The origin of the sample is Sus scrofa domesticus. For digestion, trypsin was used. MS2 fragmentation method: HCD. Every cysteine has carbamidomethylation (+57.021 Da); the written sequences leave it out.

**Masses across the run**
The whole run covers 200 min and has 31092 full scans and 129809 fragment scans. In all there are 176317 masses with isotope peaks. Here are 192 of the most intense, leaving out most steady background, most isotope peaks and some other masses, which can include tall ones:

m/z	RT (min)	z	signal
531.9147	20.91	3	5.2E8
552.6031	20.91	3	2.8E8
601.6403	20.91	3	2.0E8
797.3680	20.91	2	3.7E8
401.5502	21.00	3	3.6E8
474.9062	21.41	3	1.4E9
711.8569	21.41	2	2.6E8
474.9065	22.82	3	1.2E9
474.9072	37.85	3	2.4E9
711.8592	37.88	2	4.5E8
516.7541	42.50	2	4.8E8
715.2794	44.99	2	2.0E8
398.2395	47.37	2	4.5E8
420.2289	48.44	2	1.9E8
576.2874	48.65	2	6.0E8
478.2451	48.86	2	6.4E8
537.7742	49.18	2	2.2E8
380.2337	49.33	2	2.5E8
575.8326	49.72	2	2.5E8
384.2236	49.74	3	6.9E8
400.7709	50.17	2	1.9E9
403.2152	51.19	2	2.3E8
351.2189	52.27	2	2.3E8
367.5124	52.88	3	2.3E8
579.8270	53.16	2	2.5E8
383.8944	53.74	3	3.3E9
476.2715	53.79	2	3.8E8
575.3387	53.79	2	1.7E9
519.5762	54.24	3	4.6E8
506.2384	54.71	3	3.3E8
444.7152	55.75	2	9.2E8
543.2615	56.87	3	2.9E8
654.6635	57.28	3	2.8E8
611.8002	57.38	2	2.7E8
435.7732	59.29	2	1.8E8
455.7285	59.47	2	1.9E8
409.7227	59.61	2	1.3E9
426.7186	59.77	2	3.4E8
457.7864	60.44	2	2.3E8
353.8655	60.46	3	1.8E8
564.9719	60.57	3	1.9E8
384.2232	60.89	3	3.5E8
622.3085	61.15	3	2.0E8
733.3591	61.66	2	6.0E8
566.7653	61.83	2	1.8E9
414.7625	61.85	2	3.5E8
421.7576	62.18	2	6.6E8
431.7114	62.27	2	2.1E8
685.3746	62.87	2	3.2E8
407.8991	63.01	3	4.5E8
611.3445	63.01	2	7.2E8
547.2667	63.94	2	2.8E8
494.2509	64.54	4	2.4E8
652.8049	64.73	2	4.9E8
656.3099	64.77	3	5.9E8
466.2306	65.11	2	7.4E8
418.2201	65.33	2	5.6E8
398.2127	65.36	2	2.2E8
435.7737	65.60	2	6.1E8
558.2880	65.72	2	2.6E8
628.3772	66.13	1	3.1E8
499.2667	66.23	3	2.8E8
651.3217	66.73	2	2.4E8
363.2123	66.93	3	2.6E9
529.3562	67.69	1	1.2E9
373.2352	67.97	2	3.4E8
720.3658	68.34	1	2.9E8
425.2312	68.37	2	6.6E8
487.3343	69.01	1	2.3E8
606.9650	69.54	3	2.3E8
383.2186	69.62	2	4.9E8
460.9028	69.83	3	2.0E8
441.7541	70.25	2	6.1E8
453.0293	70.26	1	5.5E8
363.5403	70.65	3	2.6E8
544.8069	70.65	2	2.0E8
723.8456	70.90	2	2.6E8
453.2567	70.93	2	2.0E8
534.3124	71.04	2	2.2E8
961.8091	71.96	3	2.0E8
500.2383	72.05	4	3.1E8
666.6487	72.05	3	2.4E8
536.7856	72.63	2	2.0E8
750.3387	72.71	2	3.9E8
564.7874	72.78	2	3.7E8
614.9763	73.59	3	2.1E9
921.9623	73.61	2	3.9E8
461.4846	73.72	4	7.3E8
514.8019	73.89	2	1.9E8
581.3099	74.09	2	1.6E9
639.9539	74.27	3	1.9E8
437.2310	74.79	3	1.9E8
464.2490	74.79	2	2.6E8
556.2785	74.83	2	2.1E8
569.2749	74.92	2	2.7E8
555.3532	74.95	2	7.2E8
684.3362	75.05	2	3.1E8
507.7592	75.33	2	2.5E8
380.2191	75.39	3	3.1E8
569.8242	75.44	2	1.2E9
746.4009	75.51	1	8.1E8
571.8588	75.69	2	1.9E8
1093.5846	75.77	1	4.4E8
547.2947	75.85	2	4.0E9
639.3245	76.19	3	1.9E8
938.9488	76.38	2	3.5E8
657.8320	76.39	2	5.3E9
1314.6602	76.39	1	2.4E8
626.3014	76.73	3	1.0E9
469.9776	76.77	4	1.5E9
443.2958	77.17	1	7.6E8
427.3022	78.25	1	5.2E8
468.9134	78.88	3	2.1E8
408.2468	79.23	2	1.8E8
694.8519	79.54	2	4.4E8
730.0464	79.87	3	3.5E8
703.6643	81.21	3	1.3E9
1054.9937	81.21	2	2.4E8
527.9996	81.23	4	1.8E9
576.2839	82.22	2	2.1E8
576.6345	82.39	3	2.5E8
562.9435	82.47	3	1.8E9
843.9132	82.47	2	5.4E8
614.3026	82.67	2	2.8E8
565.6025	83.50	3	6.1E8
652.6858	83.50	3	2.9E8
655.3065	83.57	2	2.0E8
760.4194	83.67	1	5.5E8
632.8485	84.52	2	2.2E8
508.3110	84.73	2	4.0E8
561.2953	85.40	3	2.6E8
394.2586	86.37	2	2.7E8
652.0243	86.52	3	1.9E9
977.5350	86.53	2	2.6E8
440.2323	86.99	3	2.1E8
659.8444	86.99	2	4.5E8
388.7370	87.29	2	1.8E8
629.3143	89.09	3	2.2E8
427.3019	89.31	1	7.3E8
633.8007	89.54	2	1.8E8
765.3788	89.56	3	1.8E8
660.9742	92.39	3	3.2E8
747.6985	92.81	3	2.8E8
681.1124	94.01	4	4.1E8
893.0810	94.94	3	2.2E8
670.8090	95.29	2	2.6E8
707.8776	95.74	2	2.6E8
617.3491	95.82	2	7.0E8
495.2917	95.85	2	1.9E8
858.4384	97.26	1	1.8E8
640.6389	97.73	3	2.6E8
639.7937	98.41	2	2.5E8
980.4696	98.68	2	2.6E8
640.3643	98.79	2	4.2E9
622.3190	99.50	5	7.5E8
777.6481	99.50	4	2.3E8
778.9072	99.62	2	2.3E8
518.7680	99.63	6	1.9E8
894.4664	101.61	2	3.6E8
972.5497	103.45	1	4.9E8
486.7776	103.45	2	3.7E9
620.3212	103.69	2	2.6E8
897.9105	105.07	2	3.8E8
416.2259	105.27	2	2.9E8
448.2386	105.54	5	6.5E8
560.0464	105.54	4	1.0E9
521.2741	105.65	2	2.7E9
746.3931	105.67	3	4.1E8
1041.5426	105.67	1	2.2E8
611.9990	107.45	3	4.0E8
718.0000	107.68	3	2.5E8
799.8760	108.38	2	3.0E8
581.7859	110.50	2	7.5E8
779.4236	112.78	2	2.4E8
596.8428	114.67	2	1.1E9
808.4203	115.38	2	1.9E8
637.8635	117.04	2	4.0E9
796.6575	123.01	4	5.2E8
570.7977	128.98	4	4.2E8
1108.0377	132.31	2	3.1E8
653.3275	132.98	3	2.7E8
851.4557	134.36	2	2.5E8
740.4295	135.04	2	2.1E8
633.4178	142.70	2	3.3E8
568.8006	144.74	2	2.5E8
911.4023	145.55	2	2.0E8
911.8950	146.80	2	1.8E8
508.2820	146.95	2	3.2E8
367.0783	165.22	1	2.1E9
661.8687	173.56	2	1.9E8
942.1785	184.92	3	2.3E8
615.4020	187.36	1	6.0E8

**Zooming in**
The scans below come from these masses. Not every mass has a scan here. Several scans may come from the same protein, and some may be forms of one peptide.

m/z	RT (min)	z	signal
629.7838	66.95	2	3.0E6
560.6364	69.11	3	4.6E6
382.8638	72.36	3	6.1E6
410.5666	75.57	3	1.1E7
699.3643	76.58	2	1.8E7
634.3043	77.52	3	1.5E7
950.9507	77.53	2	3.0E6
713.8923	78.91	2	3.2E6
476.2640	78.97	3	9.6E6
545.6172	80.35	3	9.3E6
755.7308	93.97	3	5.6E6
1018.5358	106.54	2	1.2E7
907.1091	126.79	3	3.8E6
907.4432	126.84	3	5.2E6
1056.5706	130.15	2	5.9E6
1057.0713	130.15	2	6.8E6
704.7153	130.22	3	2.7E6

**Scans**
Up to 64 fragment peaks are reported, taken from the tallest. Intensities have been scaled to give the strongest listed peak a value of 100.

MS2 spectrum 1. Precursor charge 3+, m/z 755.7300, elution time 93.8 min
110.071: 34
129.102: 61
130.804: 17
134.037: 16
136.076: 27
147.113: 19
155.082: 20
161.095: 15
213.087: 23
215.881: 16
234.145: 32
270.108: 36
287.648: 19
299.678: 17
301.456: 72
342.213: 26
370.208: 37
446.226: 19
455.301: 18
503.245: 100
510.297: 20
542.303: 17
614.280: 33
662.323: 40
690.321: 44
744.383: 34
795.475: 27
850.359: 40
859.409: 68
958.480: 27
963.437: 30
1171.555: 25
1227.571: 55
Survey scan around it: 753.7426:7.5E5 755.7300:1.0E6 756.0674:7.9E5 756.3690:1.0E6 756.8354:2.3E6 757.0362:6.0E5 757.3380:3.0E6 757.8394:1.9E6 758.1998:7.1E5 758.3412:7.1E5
Rank 1: IKGGVPSVGLEGPDVDLQGPDSK picked at isotope +1
Confidence: probable
Protein: PDZ domain-containing protein (A0A8D1PL61)
Annotation: 147.113 y1; 234.145 y2; 446.226 y4; 503.245 y5; 744.383 y7; 859.409 y8; 958.480 y9; 1227.571 y12; 455.301 b5; 795.475 b9; 129.102 y1-18; 614.280 y6-17; 510.297 b11-18^2+; 155.082 int GP; 213.087 int PD; 270.108 int GPD; 342.213 int KGGV

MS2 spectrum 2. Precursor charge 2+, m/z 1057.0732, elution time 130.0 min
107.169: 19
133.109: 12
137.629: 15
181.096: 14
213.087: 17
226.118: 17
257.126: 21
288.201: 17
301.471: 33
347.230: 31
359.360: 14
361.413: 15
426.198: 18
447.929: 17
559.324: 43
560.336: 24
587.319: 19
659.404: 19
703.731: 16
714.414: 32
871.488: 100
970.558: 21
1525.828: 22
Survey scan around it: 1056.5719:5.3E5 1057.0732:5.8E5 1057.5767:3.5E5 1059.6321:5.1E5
Rank 1: APTFGISGPQVSVPDVNVSLK picked at isotope +1
Confidence: probable
Protein: PDZ domain-containing protein (A0A8D1PL61)
Annotation: 347.230 y3; 560.336 y5; 659.404 y6; 871.488 y8; 970.558 y9; 1525.828 y15; 587.319 b6; 559.324 a6; 213.087 int PD; 226.118 int PQ; 426.198 int PDVN

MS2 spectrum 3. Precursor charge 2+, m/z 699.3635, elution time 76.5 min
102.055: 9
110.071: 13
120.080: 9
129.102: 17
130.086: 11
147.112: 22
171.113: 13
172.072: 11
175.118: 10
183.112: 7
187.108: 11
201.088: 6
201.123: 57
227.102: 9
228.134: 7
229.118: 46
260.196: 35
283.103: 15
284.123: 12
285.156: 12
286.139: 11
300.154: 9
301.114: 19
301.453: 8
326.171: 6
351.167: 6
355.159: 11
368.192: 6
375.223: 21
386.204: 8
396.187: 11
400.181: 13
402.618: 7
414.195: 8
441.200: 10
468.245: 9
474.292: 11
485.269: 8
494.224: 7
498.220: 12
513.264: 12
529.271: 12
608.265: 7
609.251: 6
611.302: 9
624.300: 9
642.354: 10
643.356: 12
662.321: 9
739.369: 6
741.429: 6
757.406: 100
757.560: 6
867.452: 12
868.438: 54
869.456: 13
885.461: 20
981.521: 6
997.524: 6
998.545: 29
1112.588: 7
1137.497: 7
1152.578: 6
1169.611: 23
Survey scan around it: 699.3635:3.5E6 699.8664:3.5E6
Rank 1: VEGNLQGPEVDLK
Confidence: secure
Protein: PDZ domain-containing protein (A0A8D1PL61)
Annotation: 147.112 y1; 260.196 y2; 375.223 y3; 474.292 y4; 757.406 y7; 885.461 y8; 998.545 y9; 1112.588 y10; 1169.611 y11; 229.118 b2; 286.139 b3; 400.181 b4; 513.264 b5; 129.102 y1-18; 130.086 y1-17; 867.452 y8-18; 868.438 y8-17; 981.521 y9-17; 1152.578 y11-17; 624.300 b6-17; 201.123 a2; 485.269 a5; 172.072 int GN; 227.102 int PE; 228.134 int NL; 283.103 int EGN-18; 284.123 int GPE; 285.156 int GNL; 301.114 int EGN; 326.171 int PEV; 414.195 int EGNL; 441.200 int PEVD; 102.055 Imm-E

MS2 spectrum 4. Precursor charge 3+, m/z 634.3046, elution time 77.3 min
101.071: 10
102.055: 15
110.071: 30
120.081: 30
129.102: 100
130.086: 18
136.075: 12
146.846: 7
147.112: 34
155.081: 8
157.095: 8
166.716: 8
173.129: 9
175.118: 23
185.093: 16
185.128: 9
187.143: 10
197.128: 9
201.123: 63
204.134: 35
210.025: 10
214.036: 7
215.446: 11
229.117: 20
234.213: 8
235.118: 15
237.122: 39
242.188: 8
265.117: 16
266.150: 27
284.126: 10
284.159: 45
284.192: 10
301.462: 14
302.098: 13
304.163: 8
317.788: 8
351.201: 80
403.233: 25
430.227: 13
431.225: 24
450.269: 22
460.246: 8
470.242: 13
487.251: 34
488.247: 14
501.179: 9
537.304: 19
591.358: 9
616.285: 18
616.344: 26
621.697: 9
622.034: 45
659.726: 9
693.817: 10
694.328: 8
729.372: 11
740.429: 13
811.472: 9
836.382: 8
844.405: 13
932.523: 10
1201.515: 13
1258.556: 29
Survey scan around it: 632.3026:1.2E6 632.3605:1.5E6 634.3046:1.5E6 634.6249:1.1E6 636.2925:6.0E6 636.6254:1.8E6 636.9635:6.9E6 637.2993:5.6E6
Rank 1: VEGDLKGPEMDIEGPEGK picked at isotope +1
Confidence: secure
Protein: PDZ domain-containing protein (A0A8D1PL61)
Annotation: 147.112 y1; 204.134 y2; 430.227 y4; 487.251 y5; 616.285 y6; 729.372 y7; 844.405 y8; 1201.515 y11; 1258.556 y12; 693.817 y13^2+; 836.382 y16^2+; 229.117 b2; 129.102 y1-18; 130.086 y1-17; 201.123 a2; 302.098 int EGD; 102.055 Imm-E

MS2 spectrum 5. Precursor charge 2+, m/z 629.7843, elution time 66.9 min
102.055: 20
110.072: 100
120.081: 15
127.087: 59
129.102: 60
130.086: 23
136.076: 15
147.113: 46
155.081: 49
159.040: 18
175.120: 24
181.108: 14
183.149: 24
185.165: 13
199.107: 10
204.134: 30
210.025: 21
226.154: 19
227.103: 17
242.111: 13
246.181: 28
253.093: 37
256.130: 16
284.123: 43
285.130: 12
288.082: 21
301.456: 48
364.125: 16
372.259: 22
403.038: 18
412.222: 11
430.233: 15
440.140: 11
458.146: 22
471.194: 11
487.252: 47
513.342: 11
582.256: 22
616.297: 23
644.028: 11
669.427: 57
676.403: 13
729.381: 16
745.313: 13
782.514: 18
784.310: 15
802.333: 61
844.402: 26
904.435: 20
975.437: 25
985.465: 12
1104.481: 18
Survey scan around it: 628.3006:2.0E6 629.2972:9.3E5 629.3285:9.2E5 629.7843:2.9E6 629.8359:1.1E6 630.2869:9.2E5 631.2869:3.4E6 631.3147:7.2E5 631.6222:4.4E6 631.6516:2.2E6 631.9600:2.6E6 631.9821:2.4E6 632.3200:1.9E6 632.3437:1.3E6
Rank 1: GPEMDIEGPEGK
Confidence: secure
Protein: PDZ domain-containing protein (A0A8D1PL61)
Annotation: 147.113 y1; 204.134 y2; 430.233 y4; 487.252 y5; 616.297 y6; 729.381 y7; 844.402 y8; 975.437 y9; 1104.481 y10; 155.081 b2; 284.123 b3; 129.102 y1-18; 130.086 y1-17; 412.222 y4-18; 127.087 a2; 256.130 a3; 102.055 Imm-E

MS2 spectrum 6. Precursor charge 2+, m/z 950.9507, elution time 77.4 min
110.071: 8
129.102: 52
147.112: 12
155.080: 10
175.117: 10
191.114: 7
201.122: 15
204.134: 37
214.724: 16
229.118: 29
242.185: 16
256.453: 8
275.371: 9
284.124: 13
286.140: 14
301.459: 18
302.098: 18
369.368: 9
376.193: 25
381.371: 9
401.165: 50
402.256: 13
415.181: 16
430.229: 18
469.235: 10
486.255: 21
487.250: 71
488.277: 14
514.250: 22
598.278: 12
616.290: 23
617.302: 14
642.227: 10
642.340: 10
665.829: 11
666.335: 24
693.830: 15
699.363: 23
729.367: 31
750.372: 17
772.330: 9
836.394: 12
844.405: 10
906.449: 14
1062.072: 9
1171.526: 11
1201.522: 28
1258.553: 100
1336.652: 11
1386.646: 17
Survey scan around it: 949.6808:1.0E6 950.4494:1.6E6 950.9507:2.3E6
Rank 1: VEGDLKGPEMDIEGPEGK picked at isotope +1
Confidence: secure
Protein: PDZ domain-containing protein (A0A8D1PL61)
Annotation: 147.112 y1; 204.134 y2; 430.229 y4; 487.250 y5; 616.290 y6; 729.367 y7; 844.405 y8; 1201.522 y11; 1258.553 y12; 1386.646 y13; 693.830 y13^2+; 750.372 y14^2+; 836.394 y16^2+; 229.118 b2; 286.140 b3; 401.165 b4; 514.250 b5; 642.340 b6; 699.363 b7; 1171.526 b11; 129.102 y1-18; 469.235 y5-18; 598.278 y6-18; 201.122 a2; 486.255 a5; 155.080 int GP; 242.185 int LK; 284.124 int GPE; 302.098 int EGD; 415.181 int EGDL

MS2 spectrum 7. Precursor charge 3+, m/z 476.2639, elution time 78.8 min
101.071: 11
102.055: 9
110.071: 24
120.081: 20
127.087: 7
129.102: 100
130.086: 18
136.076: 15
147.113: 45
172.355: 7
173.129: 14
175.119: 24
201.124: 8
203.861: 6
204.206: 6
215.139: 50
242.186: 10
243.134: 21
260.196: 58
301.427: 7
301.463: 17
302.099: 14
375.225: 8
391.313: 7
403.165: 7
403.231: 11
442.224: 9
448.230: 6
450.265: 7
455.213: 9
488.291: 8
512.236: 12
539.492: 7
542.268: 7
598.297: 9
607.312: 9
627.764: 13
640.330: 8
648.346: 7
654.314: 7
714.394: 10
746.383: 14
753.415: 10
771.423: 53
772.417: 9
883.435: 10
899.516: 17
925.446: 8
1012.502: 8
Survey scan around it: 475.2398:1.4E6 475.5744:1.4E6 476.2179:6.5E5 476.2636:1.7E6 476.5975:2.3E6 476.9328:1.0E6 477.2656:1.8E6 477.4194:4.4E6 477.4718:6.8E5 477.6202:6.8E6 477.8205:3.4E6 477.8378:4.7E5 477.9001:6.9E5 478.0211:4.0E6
Rank 1: LEGDLKGPELDIK
Confidence: secure
Protein: PDZ domain-containing protein (A0A8D1PL61)
Annotation: 147.113 y1; 260.196 y2; 375.225 y3; 714.394 y6; 771.423 y7; 899.516 y8; 450.265 y8^2+; 243.134 b2; 129.102 y1-18; 130.086 y1-17; 242.186 y2-18; 753.415 y7-18; 648.346 y12-18^2+; 215.139 a2; 302.099 int EGD; 455.213 int PELD; 102.055 Imm-E

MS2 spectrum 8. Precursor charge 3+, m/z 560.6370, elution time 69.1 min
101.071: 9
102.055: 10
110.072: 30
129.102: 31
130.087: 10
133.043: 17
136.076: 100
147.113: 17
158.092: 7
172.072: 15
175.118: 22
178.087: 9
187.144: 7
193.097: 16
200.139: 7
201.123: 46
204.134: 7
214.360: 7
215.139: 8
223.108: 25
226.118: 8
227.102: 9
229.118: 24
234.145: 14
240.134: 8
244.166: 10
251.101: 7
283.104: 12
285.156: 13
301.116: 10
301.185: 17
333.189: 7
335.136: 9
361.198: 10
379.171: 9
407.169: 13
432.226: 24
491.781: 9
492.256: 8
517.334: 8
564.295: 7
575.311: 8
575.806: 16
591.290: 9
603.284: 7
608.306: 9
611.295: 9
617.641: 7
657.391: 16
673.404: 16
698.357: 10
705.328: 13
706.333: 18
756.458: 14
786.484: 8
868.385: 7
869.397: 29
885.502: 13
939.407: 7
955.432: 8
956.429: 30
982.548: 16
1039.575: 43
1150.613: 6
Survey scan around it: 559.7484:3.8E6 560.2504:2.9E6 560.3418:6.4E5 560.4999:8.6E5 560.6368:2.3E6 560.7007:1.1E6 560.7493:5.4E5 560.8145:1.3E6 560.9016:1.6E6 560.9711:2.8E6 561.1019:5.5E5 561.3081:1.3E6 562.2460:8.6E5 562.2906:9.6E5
Relative to scan 3, this peptide measures about 282.18 Da heavier. Recurring here: scan 3's b2 and y1. Shifted by that mass: scan 3's y3 to 657.391 (y6 here), y4 to 756.458 (y7 here), y7 to 1039.575 (y10 here).
Rank 1: VEGNLQGPEVDLKGPK
Confidence: secure
Protein: PDZ domain-containing protein (A0A8D1PL61)
Annotation: 147.113 y1; 244.166 y2; 301.185 y3; 657.391 y6; 756.458 y7; 885.502 y8; 982.548 y9; 491.781 y9^2+; 1039.575 y10; 229.118 b2; 129.102 y1-18; 130.087 y1-17; 1150.613 y11-17; 575.311 y11-18^2+; 575.806 y11-17^2+; 201.123 a2; 283.104 int EGN-18; 285.156 int GNL; 301.116 int EGN; 101.071 Imm-Q; 102.055 Imm-E
Probable co-eluting peptide: GYNLLKPMGK/2 at m/z 560.81, with 204.134 y2; 335.136 b3; 432.226 y4; 673.404 y6; 786.484 y7

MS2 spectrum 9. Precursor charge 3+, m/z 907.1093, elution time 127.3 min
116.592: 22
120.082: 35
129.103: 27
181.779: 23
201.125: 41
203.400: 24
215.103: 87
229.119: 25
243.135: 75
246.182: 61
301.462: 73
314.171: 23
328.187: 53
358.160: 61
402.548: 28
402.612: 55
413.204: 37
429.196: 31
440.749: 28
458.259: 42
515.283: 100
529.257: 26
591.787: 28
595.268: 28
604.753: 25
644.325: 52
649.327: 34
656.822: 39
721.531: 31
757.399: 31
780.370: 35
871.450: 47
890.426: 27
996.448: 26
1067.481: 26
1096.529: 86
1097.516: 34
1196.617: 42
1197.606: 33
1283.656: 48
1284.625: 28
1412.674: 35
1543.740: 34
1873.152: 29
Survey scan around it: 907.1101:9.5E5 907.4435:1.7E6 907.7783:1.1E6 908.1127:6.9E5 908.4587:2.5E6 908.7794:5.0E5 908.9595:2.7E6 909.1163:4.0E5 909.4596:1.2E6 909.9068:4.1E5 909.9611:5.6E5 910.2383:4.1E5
Rank 1: VDLEAPSLDVHMESPDINIEGPDVK
Confidence: secure
Protein: PDZ domain-containing protein (A0A8D1PL61)
Annotation: 246.182 y2; 458.259 y4; 515.283 y5; 644.325 y6; 757.399 y7; 871.450 y8; 1196.617 y11; 1283.656 y12; 1412.674 y13; 1543.740 y14; 890.426 y16^2+; 1096.529 y20^2+; 215.103 b2; 328.187 b3; 129.103 y1-18; 201.125 int SL; 229.119 int DL; 243.135 int LE; 314.171 int LEA; 358.160 int DLE; 413.204 int PSLD; 429.196 int DLEA; 649.327 int PSLDVH

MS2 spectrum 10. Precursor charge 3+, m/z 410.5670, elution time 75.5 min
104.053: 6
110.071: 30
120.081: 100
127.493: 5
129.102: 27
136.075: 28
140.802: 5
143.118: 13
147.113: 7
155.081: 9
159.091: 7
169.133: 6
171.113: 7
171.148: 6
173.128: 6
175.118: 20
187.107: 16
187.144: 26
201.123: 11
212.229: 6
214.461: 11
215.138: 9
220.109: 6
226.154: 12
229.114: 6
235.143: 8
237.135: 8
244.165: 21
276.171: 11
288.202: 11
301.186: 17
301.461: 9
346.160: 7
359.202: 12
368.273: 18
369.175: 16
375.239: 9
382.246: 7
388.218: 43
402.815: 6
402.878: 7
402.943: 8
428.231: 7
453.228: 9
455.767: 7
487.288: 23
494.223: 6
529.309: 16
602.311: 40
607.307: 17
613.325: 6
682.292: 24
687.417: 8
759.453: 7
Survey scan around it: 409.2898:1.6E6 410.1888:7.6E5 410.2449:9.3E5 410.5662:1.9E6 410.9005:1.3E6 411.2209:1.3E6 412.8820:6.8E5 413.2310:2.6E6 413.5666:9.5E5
Rank 1: FKVPGVDVSGPK
Confidence: secure
Protein: PDZ domain-containing protein (A0A8D1PL61)
Annotation: 147.113 y1; 244.165 y2; 301.186 y3; 388.218 y4; 487.288 y5; 602.311 y6; 428.231 y9^2+; 276.171 b2; 375.239 b3; 529.309 b5; 129.102 y1-18; 226.154 y2-18; 235.143 y5-18^2+; 369.175 int PGVD; 382.246 int KVPG; 120.081 Imm-F

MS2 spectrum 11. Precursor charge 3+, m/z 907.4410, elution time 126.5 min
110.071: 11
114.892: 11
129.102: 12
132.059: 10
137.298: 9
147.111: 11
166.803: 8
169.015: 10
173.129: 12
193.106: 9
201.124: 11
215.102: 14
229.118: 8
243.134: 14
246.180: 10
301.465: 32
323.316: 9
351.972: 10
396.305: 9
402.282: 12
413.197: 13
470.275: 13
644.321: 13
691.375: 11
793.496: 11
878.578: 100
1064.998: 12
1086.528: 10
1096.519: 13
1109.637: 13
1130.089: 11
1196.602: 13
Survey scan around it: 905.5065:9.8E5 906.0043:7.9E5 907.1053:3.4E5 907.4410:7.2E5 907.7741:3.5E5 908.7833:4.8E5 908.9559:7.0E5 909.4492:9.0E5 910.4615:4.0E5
Rank 1: VDLEAPSLDVHMESPDINIEGPDVK picked at isotope +1
Confidence: probable
Protein: PDZ domain-containing protein (A0A8D1PL61)
Annotation: 147.111 y1; 246.180 y2; 644.321 y6; 1196.602 y11; 1096.519 y20^2+; 215.102 b2; 129.102 y1-18; 110.071 Imm-H

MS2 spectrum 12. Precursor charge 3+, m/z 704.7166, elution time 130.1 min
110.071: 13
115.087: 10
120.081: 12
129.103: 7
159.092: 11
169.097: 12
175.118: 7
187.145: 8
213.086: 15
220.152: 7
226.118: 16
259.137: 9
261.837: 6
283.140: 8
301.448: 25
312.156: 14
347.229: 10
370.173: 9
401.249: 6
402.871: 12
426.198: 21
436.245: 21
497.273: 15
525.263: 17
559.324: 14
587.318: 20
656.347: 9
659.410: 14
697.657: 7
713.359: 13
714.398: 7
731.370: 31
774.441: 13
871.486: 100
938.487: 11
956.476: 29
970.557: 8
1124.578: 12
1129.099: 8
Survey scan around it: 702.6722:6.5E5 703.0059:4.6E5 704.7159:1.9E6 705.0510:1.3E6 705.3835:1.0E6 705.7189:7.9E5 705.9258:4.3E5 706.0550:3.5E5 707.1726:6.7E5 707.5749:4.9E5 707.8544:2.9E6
Rank 1: APTFGISGPQVSVPDVNVSLK
Confidence: probable
Protein: PDZ domain-containing protein (A0A8D1PL61)
Annotation: 347.229 y3; 659.410 y6; 774.441 y7; 871.486 y8; 436.245 y8^2+; 970.557 y9; 169.097 b2; 587.318 b6; 731.370 b8; 956.476 b10; 129.103 y1-18; 656.347 b7-18; 713.359 b8-18; 1124.578 b12-18; 559.324 a6; 213.086 int PD; 226.118 int PQ; 283.140 int GPQ; 312.156 int VPD; 370.173 int SGPQ; 426.198 int PDVN; 525.263 int PDVNV; 120.081 Imm-F

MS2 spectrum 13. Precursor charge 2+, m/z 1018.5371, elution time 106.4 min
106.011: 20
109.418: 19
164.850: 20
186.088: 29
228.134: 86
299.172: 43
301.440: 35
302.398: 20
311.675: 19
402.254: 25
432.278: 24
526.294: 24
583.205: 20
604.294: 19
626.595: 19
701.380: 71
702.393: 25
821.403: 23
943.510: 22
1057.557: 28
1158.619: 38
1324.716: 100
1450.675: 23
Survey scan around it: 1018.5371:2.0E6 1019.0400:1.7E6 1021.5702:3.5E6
Rank 1: VQANLDAPGINLEGPDATIK
Confidence: probable
Protein: PDZ domain-containing protein (A0A8D1PL61)
Annotation: 432.278 y4; 701.380 y7; 943.510 y9; 1057.557 y10; 1324.716 y13; 228.134 b2; 299.172 b3; 526.294 b5; 186.088 int AN

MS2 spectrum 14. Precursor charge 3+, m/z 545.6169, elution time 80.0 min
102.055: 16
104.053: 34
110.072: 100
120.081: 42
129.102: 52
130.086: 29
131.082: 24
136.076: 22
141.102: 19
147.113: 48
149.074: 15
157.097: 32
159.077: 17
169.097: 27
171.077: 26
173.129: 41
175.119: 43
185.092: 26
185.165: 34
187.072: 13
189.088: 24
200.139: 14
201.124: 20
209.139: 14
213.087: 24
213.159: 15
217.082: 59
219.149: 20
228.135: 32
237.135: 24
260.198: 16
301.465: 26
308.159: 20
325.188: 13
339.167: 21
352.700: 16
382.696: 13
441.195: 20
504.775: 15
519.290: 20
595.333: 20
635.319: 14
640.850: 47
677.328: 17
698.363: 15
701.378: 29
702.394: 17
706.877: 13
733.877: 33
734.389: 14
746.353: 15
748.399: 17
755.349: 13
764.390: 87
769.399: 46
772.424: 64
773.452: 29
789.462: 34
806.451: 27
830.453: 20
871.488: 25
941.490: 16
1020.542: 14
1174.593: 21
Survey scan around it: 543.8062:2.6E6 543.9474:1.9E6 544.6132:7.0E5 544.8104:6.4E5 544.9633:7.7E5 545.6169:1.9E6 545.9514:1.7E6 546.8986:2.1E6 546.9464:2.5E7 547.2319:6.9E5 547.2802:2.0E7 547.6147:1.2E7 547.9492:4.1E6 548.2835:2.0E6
Rank 1: SPDLDVHVAGPDATLK
Confidence: probable
Protein: PDZ domain-containing protein (A0A8D1PL61)
Annotation: 147.113 y1; 260.198 y2; 701.378 y7; 772.424 y8; 871.488 y9; 504.775 y10^2+; 185.092 b2; 129.102 y1-18; 130.086 y1-17; 746.353 b7-18; 157.097 a2; 228.135 int VAG; 325.188 int VAGP; 441.195 int PDLD; 677.328 int PDLDVH; 110.072 Imm-H

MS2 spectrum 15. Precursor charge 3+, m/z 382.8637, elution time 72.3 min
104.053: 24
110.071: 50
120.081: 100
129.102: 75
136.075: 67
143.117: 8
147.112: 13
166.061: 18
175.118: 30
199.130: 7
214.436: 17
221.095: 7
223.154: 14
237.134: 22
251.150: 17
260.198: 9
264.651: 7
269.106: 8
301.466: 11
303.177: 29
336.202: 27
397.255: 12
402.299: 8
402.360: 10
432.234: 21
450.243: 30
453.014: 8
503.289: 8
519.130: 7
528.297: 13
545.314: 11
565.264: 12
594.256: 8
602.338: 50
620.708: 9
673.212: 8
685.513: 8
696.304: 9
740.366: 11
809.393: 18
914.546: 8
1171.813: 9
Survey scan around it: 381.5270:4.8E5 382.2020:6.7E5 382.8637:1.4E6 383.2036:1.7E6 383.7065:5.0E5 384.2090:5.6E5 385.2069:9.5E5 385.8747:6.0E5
Rank 1: FKMPDMHLK
Confidence: secure
Protein: PDZ domain-containing protein (A0A8D1PL61)
Annotation: 147.112 y1; 260.198 y2; 397.255 y3; 199.130 y3^2+; 528.297 y4; 264.651 y4^2+; 740.366 y6; 129.102 y1-18; 104.053 Imm-M; 110.071 Imm-H; 120.081 Imm-F

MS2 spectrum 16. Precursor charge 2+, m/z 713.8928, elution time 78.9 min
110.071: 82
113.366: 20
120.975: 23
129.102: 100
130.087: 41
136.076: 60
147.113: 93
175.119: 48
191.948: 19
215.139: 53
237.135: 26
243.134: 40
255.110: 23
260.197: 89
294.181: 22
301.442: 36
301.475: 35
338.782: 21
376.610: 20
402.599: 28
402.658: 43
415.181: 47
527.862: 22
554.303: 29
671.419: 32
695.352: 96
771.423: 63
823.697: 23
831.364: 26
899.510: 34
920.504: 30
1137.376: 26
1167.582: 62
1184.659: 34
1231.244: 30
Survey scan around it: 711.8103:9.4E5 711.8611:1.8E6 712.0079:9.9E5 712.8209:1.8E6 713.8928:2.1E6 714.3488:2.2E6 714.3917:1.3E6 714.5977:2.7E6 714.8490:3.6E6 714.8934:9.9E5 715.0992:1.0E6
The same neutral mass as scan 7, at another charge and at about the same time. The peaks in common include that scan's b2, y1, y2, y7 and y8.
Rank 1: LEGDLKGPELDIK
Confidence: secure
Protein: PDZ domain-containing protein (A0A8D1PL61)
Annotation: 147.113 y1; 260.197 y2; 771.423 y7; 899.510 y8; 1184.659 y11; 243.134 b2; 415.181 b4; 1167.582 b11; 129.102 y1-18; 130.087 y1-17; 215.139 a2

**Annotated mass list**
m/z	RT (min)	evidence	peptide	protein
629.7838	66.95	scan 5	GPEMDIEGPEGK	PDZ domain-containing protein (A0A8D1PL61)
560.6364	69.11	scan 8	VEGNLQGPEVDLKGPK	PDZ domain-containing protein (A0A8D1PL61)
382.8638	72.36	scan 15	FKMPDMHLK	PDZ domain-containing protein (A0A8D1PL61)
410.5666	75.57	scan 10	FKVPGVDVSGPK	PDZ domain-containing protein (A0A8D1PL61)
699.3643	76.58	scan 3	VEGNLQGPEVDLK	PDZ domain-containing protein (A0A8D1PL61)
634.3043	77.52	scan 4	VEGDLKGPEMDIEGPEGK picked at isotope +1	PDZ domain-containing protein (A0A8D1PL61)
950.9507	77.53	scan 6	VEGDLKGPEMDIEGPEGK picked at isotope +1	PDZ domain-containing protein (A0A8D1PL61)
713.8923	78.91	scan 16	LEGDLKGPELDIK	PDZ domain-containing protein (A0A8D1PL61)
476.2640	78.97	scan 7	LEGDLKGPELDIK	PDZ domain-containing protein (A0A8D1PL61)
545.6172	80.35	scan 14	SPDLDVHVAGPDATLK	PDZ domain-containing protein (A0A8D1PL61)
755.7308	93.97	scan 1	IKGGVPSVGLEGPDVDLQGPDSK picked at isotope +1	PDZ domain-containing protein (A0A8D1PL61)
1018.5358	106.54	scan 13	VQANLDAPGINLEGPDATIK	PDZ domain-containing protein (A0A8D1PL61)
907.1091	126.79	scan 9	VDLEAPSLDVHMESPDINIEGPDVK	PDZ domain-containing protein (A0A8D1PL61)
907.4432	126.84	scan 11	VDLEAPSLDVHMESPDINIEGPDVK picked at isotope +1	PDZ domain-containing protein (A0A8D1PL61)
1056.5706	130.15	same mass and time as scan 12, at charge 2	APTFGISGPQVSVPDVNVSLK	PDZ domain-containing protein (A0A8D1PL61)
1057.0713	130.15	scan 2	APTFGISGPQVSVPDVNVSLK picked at isotope +1	PDZ domain-containing protein (A0A8D1PL61)
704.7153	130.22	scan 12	APTFGISGPQVSVPDVNVSLK	PDZ domain-containing protein (A0A8D1PL61)

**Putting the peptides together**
- Scans 1, 2, 3, 4, 5, 6, 7, 8, 9, 10, 11, 12, 13, 14, 15 and 16: 12 peptides of PDZ domain-containing protein (A0A8D1PL61). These scans cover residues 3682-3694, 3719-3727, 4140-4155, 4214-4231, 4679-4703, 4789-4804, 4875-4886, 4896-4936 and 4940-4962 of its 5620 residues.